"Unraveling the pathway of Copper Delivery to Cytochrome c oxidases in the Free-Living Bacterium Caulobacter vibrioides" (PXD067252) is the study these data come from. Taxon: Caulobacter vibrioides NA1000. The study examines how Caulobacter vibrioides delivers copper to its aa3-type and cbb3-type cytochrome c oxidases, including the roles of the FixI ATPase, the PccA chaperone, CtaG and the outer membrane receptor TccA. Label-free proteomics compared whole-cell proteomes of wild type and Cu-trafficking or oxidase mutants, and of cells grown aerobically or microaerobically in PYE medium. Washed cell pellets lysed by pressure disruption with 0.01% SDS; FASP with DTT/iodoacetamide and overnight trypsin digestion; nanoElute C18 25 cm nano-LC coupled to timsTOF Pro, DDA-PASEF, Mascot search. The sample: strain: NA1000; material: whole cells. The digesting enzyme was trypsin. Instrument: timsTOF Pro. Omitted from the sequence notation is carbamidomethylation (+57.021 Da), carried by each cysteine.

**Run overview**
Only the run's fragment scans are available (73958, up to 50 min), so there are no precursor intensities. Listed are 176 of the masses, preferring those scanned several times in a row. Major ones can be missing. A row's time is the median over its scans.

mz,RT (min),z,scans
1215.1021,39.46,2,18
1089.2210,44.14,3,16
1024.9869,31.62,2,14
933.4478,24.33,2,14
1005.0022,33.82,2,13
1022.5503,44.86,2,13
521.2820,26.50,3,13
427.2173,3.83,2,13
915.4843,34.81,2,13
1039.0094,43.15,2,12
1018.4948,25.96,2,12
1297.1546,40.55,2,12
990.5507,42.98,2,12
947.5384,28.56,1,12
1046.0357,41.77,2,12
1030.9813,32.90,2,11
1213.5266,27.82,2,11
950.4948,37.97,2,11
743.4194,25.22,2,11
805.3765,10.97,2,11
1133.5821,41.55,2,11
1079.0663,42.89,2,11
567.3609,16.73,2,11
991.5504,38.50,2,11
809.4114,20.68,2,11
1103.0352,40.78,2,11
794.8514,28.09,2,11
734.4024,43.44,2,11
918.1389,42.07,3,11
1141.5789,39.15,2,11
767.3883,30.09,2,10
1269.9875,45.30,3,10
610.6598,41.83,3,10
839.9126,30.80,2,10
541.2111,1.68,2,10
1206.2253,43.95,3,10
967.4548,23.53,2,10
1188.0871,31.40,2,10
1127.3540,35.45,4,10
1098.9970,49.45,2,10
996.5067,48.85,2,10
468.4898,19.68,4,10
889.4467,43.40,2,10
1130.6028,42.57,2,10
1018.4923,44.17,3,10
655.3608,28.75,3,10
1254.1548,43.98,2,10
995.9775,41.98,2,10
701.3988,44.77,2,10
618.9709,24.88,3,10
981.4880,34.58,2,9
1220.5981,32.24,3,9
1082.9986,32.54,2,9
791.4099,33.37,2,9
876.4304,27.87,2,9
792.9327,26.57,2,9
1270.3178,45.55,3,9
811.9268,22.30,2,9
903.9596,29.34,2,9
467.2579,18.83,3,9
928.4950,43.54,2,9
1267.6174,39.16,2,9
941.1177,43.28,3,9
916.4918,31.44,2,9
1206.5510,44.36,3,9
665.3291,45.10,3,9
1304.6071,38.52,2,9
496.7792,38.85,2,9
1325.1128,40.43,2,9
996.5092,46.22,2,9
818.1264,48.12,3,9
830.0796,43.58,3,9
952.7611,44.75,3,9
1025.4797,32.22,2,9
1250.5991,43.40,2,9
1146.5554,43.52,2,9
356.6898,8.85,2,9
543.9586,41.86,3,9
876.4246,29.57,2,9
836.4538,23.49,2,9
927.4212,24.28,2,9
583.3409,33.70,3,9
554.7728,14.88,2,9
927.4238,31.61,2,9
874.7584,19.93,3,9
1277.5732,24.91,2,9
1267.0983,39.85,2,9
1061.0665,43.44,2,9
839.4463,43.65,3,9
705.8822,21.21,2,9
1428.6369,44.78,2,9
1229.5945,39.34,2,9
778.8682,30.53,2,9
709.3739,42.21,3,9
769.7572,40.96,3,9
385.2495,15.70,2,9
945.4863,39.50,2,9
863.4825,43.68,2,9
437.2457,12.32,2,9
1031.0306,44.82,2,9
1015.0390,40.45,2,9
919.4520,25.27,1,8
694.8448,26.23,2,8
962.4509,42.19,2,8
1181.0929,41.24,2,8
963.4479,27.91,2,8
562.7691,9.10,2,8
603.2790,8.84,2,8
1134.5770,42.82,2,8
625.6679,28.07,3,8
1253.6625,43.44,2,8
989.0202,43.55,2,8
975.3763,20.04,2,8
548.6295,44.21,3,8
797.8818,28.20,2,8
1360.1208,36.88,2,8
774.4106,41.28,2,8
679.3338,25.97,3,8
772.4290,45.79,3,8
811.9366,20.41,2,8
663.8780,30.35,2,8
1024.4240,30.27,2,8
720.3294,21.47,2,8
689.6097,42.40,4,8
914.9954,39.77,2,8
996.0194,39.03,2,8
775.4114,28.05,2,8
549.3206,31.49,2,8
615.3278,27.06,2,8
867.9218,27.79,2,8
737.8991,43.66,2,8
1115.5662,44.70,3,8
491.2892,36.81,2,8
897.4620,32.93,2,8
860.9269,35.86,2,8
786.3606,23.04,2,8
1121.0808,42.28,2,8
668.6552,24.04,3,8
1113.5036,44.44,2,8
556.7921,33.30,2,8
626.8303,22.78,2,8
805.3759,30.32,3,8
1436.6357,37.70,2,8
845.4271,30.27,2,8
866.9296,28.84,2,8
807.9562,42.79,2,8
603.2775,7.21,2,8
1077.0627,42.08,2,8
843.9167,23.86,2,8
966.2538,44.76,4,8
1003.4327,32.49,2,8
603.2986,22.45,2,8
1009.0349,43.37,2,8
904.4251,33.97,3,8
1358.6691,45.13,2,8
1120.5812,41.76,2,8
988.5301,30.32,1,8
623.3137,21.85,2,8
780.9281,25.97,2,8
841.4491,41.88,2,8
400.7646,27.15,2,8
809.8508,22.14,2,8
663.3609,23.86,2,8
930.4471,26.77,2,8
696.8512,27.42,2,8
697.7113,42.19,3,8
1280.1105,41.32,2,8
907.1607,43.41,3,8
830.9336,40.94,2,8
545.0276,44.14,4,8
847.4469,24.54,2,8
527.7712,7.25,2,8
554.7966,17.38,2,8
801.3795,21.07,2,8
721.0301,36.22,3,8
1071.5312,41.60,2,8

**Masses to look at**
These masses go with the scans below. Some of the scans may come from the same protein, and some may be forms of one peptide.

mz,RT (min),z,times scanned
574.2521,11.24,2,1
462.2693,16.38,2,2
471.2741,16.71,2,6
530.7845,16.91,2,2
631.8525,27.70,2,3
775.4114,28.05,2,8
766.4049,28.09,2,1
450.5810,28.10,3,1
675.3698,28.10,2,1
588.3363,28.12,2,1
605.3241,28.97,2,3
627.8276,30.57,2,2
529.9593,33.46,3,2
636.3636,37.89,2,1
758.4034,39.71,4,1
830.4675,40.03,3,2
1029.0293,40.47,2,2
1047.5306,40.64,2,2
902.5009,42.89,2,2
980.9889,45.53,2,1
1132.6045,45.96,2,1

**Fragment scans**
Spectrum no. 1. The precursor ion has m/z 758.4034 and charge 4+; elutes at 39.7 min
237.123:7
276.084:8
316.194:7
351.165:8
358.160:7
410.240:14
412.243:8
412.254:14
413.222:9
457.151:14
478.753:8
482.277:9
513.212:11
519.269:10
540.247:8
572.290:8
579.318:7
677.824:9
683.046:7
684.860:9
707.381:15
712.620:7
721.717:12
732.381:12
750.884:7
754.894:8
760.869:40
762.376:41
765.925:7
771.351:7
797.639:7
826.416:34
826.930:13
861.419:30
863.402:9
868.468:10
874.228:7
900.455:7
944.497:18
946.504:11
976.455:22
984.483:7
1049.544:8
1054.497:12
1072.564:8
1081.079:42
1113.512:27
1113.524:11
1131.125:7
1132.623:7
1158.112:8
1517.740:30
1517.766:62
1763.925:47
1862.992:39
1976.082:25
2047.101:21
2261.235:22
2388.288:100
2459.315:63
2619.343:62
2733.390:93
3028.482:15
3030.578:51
Match: LALNCAGAVNALVLKPAGIAHDEGAAQVMR
Est. probability: 90%
Fragment annotation:
y24: 2388.29
y27: 2733.39
y25: 2459.32
y26: 2619.34
parent: 3030.58
y17: 1763.93
y21++: 1081.08
y18: 1862.99
y8: 861.42
y10: 1113.51
y19: 1976.08
y9: 976.46
y20: 2047.10
internal PAGIA: 410.24
b4: 412.25
y7: 732.38
y13++: 677.82
y21-NH3++: 1072.56
b5: 572.29
y20+++: 683.05
b10: 984.48

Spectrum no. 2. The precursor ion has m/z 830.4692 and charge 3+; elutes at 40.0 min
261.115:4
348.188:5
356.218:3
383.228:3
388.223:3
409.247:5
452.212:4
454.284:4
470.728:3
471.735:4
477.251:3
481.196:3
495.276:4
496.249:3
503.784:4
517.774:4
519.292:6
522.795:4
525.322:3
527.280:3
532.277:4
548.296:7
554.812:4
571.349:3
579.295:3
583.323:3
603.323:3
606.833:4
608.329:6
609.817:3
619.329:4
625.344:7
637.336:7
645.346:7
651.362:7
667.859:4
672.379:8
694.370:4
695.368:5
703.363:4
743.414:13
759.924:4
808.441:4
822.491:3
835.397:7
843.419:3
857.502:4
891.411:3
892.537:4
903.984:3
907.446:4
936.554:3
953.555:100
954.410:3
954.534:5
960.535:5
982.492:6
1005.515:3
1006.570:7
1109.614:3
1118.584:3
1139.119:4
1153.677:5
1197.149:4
Match: VISTVAIHANTSAASIPLAFAHGIK
Est. probability: 90%
Fragment annotation:
y9: 953.56
y7: 743.41
y6: 672.38
b10: 1006.57
y11: 1153.68
y23++: 1139.12
y4: 454.28
b15-H2O++: 703.36
b17-H2O++: 808.44
b10++: 503.78
b9: 892.54
b16-H2O++: 759.92
b10-NH3++: 495.28
b4-H2O: 383.23
y5: 525.32
b6: 571.35

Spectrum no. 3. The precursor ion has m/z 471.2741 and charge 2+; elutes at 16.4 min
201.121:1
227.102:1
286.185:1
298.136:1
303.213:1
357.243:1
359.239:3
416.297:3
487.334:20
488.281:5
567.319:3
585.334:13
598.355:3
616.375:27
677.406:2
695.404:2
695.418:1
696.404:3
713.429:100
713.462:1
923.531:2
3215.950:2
Match: EVPEAIRK
Est. probability: 99%
Fragment annotation:
y6: 713.43
y5: 616.38
y4: 487.33
y3: 416.30
y6-NH3: 696.40
y6-H2O: 695.42
internal PE: 227.10
a2: 201.12
y2-NH3: 286.19
y2: 303.21

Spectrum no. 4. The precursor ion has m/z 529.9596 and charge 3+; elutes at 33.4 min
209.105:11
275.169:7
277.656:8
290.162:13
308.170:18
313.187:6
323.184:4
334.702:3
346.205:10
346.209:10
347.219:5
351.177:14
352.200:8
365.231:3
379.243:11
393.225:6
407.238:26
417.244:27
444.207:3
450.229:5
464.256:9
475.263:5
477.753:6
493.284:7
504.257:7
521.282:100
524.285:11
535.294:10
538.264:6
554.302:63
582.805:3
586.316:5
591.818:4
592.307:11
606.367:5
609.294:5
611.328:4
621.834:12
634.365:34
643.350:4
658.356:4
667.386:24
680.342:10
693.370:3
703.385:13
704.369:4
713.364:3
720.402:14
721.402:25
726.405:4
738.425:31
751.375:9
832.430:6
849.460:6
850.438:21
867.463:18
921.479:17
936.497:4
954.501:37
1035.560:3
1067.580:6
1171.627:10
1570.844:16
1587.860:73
Match: HAVVNISEAIHAAAGK
Est. probability: 99%
Fragment annotation:
b5: 521.28
parent: 1587.86
y6: 554.30
y10: 954.50
b6: 634.37
y8: 738.43
y5: 417.24
b4: 407.24
b7: 721.40
y7: 667.39
b8: 850.44
y9: 867.46
b3: 308.17
b9: 921.48
internal HAAA: 351.18
b3-H2O: 290.16
b7-H2O: 703.39
b12++: 621.83
b2: 209.11
a4: 379.24
parent-NH3+++: 524.29
y4: 346.21
b11: 1171.63
y6++: 277.66
b7-H2O++: 352.20
y3: 275.17
b5-NH3: 504.26
a5: 493.28
y9-H2O: 849.46
internal VVN: 313.19
y11: 1067.58
b8-H2O: 832.43
internal AIHA: 393.23
y10++: 477.75
b11++: 586.32
a6: 606.37
b7-NH3: 704.37
y10-H2O: 936.50
internal NISE: 444.21
y12-NH3++: 582.81

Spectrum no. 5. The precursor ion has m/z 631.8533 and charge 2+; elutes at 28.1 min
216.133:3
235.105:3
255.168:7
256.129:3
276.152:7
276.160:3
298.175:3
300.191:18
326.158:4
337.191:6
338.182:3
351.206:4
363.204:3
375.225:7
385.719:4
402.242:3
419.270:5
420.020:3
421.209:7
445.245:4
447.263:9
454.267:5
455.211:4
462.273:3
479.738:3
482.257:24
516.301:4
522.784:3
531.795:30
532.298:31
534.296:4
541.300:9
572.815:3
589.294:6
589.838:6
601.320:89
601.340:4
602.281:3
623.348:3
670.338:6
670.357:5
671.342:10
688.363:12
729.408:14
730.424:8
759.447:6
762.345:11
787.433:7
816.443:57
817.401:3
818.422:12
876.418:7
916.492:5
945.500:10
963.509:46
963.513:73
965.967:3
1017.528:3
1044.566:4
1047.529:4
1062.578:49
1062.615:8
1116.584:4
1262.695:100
Match: SIVFSKPEVEK
Est. probability: 99%
Fragment annotation:
parent: 1262.70
y5: 601.32
y8: 963.51
y7: 816.44
y9: 1062.58
y9++ isotope: 532.30
y9++: 531.80
y8++: 482.26
b3: 300.19
y6: 729.41
y8-H2O: 945.50
b4: 447.26
y3: 375.23
y2: 276.15
b7: 759.45
internal KPEV: 454.27
y9-H2O: 1044.57
internal PEVE: 455.21
b10: 1116.58
b5: 534.30
internal SK: 216.13
internal VFSK: 462.27
internal FS: 235.11
y9-H2O++: 522.78
internal FSK: 363.20
parent-NH3++: 623.35

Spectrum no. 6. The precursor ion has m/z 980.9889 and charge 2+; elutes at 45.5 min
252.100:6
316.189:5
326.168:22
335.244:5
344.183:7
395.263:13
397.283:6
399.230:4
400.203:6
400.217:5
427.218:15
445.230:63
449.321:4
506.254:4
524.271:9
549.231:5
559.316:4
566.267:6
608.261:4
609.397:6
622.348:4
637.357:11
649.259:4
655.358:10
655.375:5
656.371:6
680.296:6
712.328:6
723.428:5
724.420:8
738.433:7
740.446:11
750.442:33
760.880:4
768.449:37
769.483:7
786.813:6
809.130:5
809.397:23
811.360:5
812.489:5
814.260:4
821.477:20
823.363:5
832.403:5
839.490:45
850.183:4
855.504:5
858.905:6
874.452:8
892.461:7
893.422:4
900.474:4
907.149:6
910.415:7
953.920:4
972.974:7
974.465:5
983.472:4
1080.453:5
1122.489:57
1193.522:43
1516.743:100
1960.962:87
Match: ETLTPLLAPDVMDNFER
Est. probability: 90%
Fragment annotation:
y13: 1516.74
parent: 1960.96
b4: 445.23
y9: 1122.49
b8: 839.49
y10: 1193.52
b7: 768.45
b7-H2O: 750.44
y14++: 809.40
b3-H2O: 326.17
b8-H2O: 821.48
b4-H2O: 427.22
internal PLLA: 395.26
b6-H2O: 637.36
b6: 655.36
b5-H2O: 524.27
b3: 344.18
y7: 910.42
y5: 680.30
a3: 316.19

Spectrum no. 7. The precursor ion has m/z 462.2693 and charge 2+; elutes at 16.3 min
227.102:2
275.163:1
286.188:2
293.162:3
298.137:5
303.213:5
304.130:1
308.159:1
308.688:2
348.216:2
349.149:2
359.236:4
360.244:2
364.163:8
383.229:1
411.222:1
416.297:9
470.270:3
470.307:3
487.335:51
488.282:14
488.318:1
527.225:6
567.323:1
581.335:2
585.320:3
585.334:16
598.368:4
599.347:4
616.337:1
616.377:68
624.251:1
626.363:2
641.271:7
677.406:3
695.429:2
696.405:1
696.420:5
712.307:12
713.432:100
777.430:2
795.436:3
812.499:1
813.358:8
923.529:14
Relative to scan 3, the neutral mass is about 18.01 Da lighter. Recurring here: that scan's y2, y3, y4, y5 and y6.
Match: (-18.01)-EVPEAIRK
Est. probability: 90%
Fragment annotation:
y6: 713.43
y5: 616.38
y4: 487.34
parent: 923.53
y3: 416.30
y2: 303.21
internal PEA: 298.14
y5-H2O: 598.37
y5-NH3: 599.35
y4-NH3: 470.31
internal EAIR: 470.27
y2-NH3: 286.19
y6-H2O: 695.43
b7: 777.43
internal PE: 227.10
y6-H2O++: 348.22
y5++: 308.69
y7: 812.50
internal PEAI: 411.22
internal PEAIR: 567.32
b3: 308.16
y6-NH3: 696.41

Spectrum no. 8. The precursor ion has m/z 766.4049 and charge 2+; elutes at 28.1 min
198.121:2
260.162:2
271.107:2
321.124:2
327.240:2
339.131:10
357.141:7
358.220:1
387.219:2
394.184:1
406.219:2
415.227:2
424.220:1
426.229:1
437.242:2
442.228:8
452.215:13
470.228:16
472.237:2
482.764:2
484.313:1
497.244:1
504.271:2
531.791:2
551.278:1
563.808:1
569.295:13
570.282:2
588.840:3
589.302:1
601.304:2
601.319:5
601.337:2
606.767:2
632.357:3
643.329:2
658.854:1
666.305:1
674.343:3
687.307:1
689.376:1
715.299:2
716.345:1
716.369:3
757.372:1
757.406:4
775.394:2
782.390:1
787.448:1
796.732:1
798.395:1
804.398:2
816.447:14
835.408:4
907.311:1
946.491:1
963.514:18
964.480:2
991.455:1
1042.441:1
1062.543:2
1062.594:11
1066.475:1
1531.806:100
Match: (-18.01)-EASSIVFSKPEVEK
Est. probability: 40%
Fragment annotation:
parent: 1531.81
y8: 963.51
b5: 470.23
y7: 816.45
b5-H2O: 452.22
b6: 569.30
y9: 1062.59
b4-H2O: 339.13
a5: 442.23
b4: 357.14
y5: 601.32
parent-H2O++: 757.41
b7: 716.37
y9++: 531.79
b11-H2O++: 570.28
y4: 504.27
y8-NH3: 946.49
b6-H2O: 551.28

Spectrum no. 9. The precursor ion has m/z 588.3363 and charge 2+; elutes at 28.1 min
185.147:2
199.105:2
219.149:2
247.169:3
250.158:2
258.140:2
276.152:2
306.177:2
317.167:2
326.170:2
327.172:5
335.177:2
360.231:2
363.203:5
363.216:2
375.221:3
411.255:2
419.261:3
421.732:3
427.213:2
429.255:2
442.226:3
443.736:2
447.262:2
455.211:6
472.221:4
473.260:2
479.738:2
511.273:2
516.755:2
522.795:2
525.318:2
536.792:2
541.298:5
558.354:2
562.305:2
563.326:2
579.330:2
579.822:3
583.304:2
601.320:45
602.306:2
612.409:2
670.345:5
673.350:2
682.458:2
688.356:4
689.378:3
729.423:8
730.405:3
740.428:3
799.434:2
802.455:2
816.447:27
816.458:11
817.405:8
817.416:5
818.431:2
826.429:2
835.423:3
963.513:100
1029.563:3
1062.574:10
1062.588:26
Compared with scan 5, this peptide measures about 87.03 Da lighter. The peaks in common include scan 5's y2, y3, y5, y6, y7, y8 and y9. Moved by the same mass: scan 5's b4 to 360.23 (b3 here), b5 to 447.26 (b4 here), b10 to 1029.56 (b9 here).
Match: IVFSKPEVEK
Est. probability: 99%
Fragment annotation:
y8: 963.51
y5: 601.32
y7: 816.45
y9: 1062.59
y6: 729.42
internal PEVE: 455.21
internal FSK: 363.20
y3: 375.22
b9: 1029.56
parent-NH3++: 579.82
b4: 447.26
internal PEV: 326.17
y5-H2O: 583.30
parent-H2O++: 579.33
y2-H2O: 258.14
y2: 276.15
b3: 360.23
y9-H2O++: 522.80
b4-H2O: 429.26
y8-H2O++: 473.26
y7-NH3: 799.43

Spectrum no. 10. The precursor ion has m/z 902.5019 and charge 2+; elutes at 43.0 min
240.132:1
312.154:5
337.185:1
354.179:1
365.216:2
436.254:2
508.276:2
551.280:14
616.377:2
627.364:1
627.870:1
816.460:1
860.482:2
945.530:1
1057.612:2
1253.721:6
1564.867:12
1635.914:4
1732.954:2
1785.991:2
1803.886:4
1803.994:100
Match: APAPVDPVLQAEGVATLR
Est. probability: 99%
Fragment annotation:
parent: 1803.99
b6: 551.28
y15: 1564.87
y12: 1253.72
internal PVD: 312.15
y16: 1635.91
b9: 860.48
y17: 1732.95
y6: 616.38
y10: 1057.61
b5: 436.25
internal PVDPV: 508.28
internal PAPV: 365.22
y8: 816.46
y12++ isotope: 627.87
y12++: 627.36
b4: 337.19
b3: 240.13

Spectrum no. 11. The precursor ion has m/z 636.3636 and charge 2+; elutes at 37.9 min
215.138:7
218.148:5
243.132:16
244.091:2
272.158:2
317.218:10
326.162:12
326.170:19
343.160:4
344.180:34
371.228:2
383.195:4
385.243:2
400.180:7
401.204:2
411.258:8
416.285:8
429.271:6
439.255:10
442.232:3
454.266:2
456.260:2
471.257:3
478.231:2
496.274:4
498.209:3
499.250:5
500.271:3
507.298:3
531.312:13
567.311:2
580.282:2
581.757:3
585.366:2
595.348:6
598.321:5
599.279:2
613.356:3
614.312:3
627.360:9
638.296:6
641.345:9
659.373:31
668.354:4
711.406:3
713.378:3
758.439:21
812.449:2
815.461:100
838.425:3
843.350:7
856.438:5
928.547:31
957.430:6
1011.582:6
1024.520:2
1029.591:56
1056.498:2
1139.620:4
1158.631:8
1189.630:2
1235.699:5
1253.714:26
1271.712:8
Match: LETLGVQDVVAK
Est. probability: 99%
Fragment annotation:
y8: 815.46
y10: 1029.59
b3: 344.18
y6: 659.37
y9: 928.55
y7: 758.44
b3-H2O: 326.17
b2: 243.13
y5: 531.31
y3: 317.22
b4-H2O: 439.26
parent-H2O++: 627.36
y11: 1158.63
y4: 416.29
parent: 1271.71
a2: 215.14
internal GVQD: 400.18
b6-H2O: 595.35
y10-H2O: 1011.58
y2: 218.15
b8: 856.44
internal VQD: 343.16
b5-H2O: 496.27
b6: 613.36
b8-H2O: 838.43
internal QD: 244.09
internal TLGV: 371.23
y9-NH3++: 456.26
internal ETLG: 401.20
internal TLG: 272.16

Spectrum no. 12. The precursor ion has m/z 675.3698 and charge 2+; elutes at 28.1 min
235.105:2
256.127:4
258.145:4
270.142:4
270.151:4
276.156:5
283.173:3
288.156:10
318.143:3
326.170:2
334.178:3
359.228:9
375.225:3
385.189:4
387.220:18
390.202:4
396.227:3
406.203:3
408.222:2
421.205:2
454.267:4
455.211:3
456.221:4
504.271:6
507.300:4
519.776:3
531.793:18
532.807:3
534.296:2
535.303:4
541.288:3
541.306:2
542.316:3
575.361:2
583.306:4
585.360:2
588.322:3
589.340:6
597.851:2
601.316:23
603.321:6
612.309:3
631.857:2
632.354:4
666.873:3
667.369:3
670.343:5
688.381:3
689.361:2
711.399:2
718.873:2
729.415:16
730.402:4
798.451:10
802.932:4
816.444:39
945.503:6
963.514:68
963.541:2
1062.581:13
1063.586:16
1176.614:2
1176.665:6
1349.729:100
Relative to scan 5, this peptide measures about 87.03 Da heavier. Shared peaks include scan 5's y2, y3, y5, y6, y7, y8, y9 and y9++. Shifted by that mass: that scan's b3 to 387.22 (b4 here), b4 to 534.30 (b5 here).
Match: SSIVFSKPEVEK
Est. probability: 99%
Fragment annotation:
parent: 1349.73
y8: 963.51
y7: 816.44
y5: 601.32
b4: 387.22
y9++: 531.79
y6: 729.42
y9 isotope: 1063.59
y9: 1062.58
b3: 288.16
y7-H2O: 798.45
a4: 359.23
y4: 504.27
y8-H2O: 945.50
b6-H2O: 603.32
y2: 276.16
y5-H2O: 583.31
b3-H2O: 270.14
y2-H2O: 258.15
internal KPEV: 454.27
y3: 375.23
internal VFS: 334.18
internal PEVE: 455.21
b5: 534.30
y11++: 631.86
y6-H2O: 711.40
internal PEV: 326.17

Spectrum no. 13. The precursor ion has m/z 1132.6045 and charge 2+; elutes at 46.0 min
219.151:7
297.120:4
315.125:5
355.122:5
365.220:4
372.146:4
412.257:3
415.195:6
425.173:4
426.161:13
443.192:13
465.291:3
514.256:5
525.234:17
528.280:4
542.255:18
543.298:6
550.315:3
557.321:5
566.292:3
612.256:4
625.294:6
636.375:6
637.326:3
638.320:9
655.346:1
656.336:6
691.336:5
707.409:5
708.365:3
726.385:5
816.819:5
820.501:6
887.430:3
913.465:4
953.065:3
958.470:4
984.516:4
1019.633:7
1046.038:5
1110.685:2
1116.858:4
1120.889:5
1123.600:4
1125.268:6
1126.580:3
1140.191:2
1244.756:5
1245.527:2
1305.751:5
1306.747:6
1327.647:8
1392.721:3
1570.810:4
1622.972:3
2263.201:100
Match: not identified
Some peaks fit a peptide that may have been co-isolated: QADGAVLATMGETVVLATAVFAK, 2+, precursor 1132.10. Ions: y3 365.22, b6 542.26, y6 636.38, y7 707.41, b10 958.47

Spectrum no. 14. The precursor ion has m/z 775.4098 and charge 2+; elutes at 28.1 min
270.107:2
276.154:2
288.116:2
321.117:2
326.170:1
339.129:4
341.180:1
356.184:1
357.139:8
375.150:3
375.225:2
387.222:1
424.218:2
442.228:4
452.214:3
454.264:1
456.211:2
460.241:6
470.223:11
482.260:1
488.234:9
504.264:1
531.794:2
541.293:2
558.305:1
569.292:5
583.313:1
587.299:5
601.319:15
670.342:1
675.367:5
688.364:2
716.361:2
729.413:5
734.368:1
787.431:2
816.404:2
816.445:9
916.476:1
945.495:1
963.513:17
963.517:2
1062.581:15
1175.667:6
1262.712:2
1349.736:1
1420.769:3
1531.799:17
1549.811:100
Relative to scan 12, the neutral mass is about 200.08 Da heavier. The peaks in common include scan 12's y3, y4, y5, y6, y7, y8, y9 and y9++. Shifted by that mass: that scan's b3 to 488.23 (b5 here), b4 to 587.30 (b6 here), b5 to 734.37 (b7 here).
Match: EASSIVFSKPEVEK
Est. probability: 99%
Fragment annotation:
parent: 1549.81
y8: 963.51
y9: 1062.58
y5: 601.32
b5-H2O: 470.22
y7: 816.45
b5: 488.23
b4-H2O: 357.14
y10: 1175.67
a5: 460.24
b6-H2O: 569.29
y6: 729.41
y12++: 675.37
b6: 587.30
internal SKPE: 442.23
y13: 1420.77
b4: 375.15
y11: 1262.71
y3: 375.23
b7-H2O: 716.36
y9++: 531.79
b3-H2O: 270.11
y2: 276.15
b3: 288.12
b7: 734.37
y8-H2O: 945.50
internal SSIV: 387.22
y5-H2O: 583.31
internal KPEV: 454.26
y12: 1349.74
y8++: 482.26
y4: 504.26
internal PEV: 326.17

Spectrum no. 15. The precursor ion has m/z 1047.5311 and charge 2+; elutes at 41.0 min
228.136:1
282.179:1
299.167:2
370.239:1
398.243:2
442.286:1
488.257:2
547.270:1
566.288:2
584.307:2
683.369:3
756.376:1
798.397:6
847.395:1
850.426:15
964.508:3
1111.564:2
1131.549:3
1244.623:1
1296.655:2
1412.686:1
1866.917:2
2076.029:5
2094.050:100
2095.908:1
Match: AGVAVADVDWFIPHQANQR
Est. probability: 99%
Fragment annotation:
parent: 2094.05
y7: 850.43
b9: 798.40
b8: 683.37
b11: 1131.55
b7: 584.31
y10: 1296.66
b4: 299.17
b5: 398.24
y4: 488.26
y16: 1866.92
b7-H2O: 566.29
b3: 228.14
b12: 1244.62
y9-NH3++: 547.27

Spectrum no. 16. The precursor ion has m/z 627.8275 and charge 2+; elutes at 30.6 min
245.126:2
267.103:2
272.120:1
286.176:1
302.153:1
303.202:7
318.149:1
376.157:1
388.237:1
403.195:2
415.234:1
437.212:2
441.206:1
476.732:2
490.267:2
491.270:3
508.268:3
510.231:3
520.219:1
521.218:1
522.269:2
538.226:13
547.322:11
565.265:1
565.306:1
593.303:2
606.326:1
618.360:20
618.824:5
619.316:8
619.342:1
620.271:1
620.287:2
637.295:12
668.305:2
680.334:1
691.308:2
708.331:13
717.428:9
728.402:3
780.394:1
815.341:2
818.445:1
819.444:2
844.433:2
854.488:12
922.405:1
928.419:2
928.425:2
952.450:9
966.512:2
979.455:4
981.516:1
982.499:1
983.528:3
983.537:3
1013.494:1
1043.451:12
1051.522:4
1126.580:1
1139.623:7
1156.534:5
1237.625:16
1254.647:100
Match: N(+0.98)GVEHVAPFVGK
Est. probability: 98%
Fragment annotation:
parent: 1254.65
y6: 618.36
b7: 708.33
b5: 538.23
b6: 637.30
y8: 854.49
y5: 547.32
y7: 717.43
b9: 952.45
parent-NH3++: 619.32
y3: 303.20
y11: 1139.62
parent-H2O++: 618.82
b10: 1051.52
y9: 983.53
a5: 510.23
b9++: 476.73
y9-NH3: 966.51
internal EHVA: 437.21
internal PF: 245.13
b7-NH3: 691.31
b8++: 403.20
internal VAPF: 415.23
b3: 272.12
b5-H2O: 520.22
b6-NH3: 620.27
y3-NH3: 286.18
a7: 680.33

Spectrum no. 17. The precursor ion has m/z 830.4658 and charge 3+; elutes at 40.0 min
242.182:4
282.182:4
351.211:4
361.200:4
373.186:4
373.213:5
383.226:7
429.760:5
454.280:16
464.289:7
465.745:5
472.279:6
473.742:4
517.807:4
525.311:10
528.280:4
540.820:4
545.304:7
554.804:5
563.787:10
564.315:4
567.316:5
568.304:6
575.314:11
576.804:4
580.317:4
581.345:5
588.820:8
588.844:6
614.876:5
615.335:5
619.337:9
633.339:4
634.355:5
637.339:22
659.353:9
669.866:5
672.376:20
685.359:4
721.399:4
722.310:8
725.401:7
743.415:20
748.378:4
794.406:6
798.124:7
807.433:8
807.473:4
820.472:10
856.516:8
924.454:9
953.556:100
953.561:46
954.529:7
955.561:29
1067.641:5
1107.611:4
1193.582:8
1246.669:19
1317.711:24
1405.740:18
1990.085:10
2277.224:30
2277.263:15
The same precursor as scan 2 and at about the same time. Recurring here: that scan's y4, y5, y6, y7 and y9.
Match: VISTVAIHANTSAASIPLAFAHGIK
Est. probability: 90%
Fragment annotation:
y9: 953.56
y23: 2277.22
internal PLAFAH: 637.34
y6: 672.38
y7: 743.42
b15-H2O: 1405.74
y4: 454.28
y5: 525.31
y20: 1990.09
y8: 856.52
b12-H2O++: 588.82
b11-H2O++: 545.30
b4-H2O: 383.23
b11: 1107.61
b13++: 633.34
b3-H2O: 282.18

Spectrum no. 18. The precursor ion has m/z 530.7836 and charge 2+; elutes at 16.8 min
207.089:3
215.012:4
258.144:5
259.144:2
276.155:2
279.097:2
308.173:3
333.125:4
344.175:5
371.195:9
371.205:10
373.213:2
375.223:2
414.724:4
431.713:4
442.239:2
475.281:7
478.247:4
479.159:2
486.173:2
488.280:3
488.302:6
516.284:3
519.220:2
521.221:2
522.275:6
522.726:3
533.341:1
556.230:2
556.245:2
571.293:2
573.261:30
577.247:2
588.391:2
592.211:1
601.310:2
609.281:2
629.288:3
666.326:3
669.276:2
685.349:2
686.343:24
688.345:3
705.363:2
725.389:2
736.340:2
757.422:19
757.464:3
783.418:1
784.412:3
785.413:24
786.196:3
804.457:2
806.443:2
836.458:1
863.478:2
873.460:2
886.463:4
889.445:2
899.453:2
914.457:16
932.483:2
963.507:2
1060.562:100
Match: RVDSDIVEK
Est. probability: 99%
Fragment annotation:
parent: 1060.56
b5: 573.26
b7: 785.41
b6: 686.34
a7: 757.42
b8: 914.46
b3: 371.21
parent-NH3++: 522.28
y4: 488.30
y2-H2O: 258.14
a8: 886.46
b5-NH3: 556.23
y3: 375.22
y2: 276.16

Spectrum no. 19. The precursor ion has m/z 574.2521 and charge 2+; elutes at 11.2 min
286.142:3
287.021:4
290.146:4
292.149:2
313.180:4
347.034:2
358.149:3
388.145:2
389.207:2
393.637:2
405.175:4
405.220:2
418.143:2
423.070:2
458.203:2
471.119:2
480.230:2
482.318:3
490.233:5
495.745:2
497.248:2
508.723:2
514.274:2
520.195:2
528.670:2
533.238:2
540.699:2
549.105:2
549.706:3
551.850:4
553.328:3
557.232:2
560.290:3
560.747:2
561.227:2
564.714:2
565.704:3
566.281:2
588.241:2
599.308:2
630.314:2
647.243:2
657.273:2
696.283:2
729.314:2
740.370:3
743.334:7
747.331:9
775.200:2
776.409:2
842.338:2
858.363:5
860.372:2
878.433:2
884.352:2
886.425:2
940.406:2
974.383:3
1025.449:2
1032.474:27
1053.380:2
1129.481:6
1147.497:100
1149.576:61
Match: DERGEGVDDR
Est. probability: 99%
Fragment annotation:
parent: 1147.50
y9: 1032.47
y7: 747.33
b7: 743.33
b8: 858.36
y2: 290.15
y3: 405.18
y7-H2O: 729.31
y3-NH3: 388.15
b4: 458.20

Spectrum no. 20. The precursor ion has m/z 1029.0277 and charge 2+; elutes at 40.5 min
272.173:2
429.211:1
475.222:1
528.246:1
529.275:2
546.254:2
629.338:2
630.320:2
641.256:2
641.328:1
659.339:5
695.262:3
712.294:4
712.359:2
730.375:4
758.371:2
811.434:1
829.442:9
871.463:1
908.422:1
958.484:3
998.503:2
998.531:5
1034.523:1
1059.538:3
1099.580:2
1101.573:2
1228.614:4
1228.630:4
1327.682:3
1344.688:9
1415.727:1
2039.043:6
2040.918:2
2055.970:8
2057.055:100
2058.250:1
Match: TPFEALAVETPEGAISATPR
Est. probability: 90%
Fragment annotation:
parent: 2057.06
b8: 829.44
y10: 998.53
b6: 659.34
b7: 730.38
y12: 1228.61
b10: 1059.54
b9: 958.48
y13: 1327.68
b7-H2O: 712.36
y2: 272.17
y11: 1099.58
b5: 546.25
b8-H2O: 811.43
b5-H2O: 528.25
b6-H2O: 641.33
b4: 475.22

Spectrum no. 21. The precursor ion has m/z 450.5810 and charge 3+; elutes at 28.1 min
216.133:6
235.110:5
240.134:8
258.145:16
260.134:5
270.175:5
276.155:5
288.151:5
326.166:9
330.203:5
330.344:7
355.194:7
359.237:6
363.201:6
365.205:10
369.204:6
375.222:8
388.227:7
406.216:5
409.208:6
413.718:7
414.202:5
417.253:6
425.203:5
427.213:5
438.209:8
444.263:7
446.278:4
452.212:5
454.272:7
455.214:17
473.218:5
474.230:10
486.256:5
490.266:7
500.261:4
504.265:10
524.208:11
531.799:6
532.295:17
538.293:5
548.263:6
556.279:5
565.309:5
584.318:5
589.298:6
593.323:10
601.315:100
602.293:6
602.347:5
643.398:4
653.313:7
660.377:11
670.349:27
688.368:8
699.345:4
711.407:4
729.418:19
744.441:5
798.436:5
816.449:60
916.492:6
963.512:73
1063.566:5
Same neutral mass as scan 12, at another charge and at about the same time. The peaks in common include scan 12's y2, y3, y4, y5, y6, y7, y8 and y9++.
Match: SSIVFSKPEVEK
Est. probability: 99%
Fragment annotation:
y5: 601.32
y8: 963.51
y7: 816.45
y6: 729.42
internal PEVE: 455.21
y2-H2O: 258.15
y4: 504.27
b11-H2O++: 593.32
y6++: 365.21
y3: 375.22
internal KPE: 355.19
internal SK: 216.13
internal FSK: 363.20
y9++: 531.80
y2: 276.16
b3: 288.15
y4-H2O: 486.26
y7-H2O: 798.44
y6-H2O: 711.41

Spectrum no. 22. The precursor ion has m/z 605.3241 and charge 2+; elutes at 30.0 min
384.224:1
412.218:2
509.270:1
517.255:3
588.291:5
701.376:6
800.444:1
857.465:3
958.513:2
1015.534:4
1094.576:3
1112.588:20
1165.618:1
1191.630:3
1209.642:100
Match: PPGTGVIAGGPMR
Est. probability: 99%
Fragment annotation:
parent: 1209.64
y12: 1112.59
y7: 701.38
y6: 588.29
y11: 1015.53
y9: 857.47
y12-H2O: 1094.58
y5: 517.26
internal PGTGV: 412.22
y10: 958.51
y8: 800.44
b6: 509.27

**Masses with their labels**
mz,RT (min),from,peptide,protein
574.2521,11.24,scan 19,DERGEGVDDR,Tim44-like domain protein (A0A0H3CE89)
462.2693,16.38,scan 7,(-18.01)-EVPEAIRK,rpsE
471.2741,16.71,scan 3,EVPEAIRK,rpsE
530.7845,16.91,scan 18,RVDSDIVEK,rpsE
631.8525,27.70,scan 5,SIVFSKPEVEK,Cytochrome c2 (A0A0H3CC26)
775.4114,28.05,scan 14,EASSIVFSKPEVEK,Cytochrome c2 (A0A0H3CC26)
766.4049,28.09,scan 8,(-18.01)-EASSIVFSKPEVEK (only a guess),"Cytochrome c2 (A0A0H3CC26), if the peptide is right"
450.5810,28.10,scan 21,SSIVFSKPEVEK,Cytochrome c2 (A0A0H3CC26)
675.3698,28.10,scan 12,SSIVFSKPEVEK,Cytochrome c2 (A0A0H3CC26)
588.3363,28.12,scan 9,IVFSKPEVEK,Cytochrome c2 (A0A0H3CC26)
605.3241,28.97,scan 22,PPGTGVIAGGPMR,rpsE
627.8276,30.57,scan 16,N(+0.98)GVEHVAPFVGK,CC_0261
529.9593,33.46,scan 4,HAVVNISEAIHAAAGK,fabH
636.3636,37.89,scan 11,LETLGVQDVVAK,rpsE
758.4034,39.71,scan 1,LALNCAGAVNALVLKPAGIAHDEGAAQVMR,CC_0261
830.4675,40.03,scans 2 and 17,VISTVAIHANTSAASIPLAFAHGIK,fabH
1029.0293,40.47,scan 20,TPFEALAVETPEGAISATPR,CC_0261
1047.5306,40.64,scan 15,AGVAVADVDWFIPHQANQR,fabH
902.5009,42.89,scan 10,APAPVDPVLQAEGVATLR,Tim44-like domain protein (A0A0H3CE89)
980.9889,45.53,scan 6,ETLTPLLAPDVMDNFER,Tim44-like domain protein (A0A0H3CE89)
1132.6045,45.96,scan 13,unassigned,-

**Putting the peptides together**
- Scans 1, 16 and 20: 3 peptides of 2-dehydropantoate 2-reductase (CC_0261, Q9ABG6). These scans cover residues 34-53, 98-109 and 176-205 of its 290 residues.
- Scans 2, 4, 15 and 17: 3 peptides of Beta-ketoacyl-[acyl-carrier-protein] synthase III (fabH, Q9A8I4). These scans cover residues 220-254 and 270-294 of its 322 residues.
- Scans 3, 7, 11, 18 and 22: 4 peptides of Small ribosomal subunit protein uS5 (rpsE, B8H4F1). These scans cover residues 26-34, 75-82, 121-133 and 136-147 of its 201 residues.
- Scans 5, 9, 12, 14 and 21: 4 peptides of Cytochrome c2 (CCNA_03030, A0A0H3CC26). These scans cover residues 25-38 of its 228 residues. Scan 8 may belong here too.
- Scans 6, 10 and 19: 3 peptides of Tim44-like domain protein (CCNA_03857, A0A0H3CE89). These scans cover residues 47-64, 96-112 and 162-171 of its 200 residues.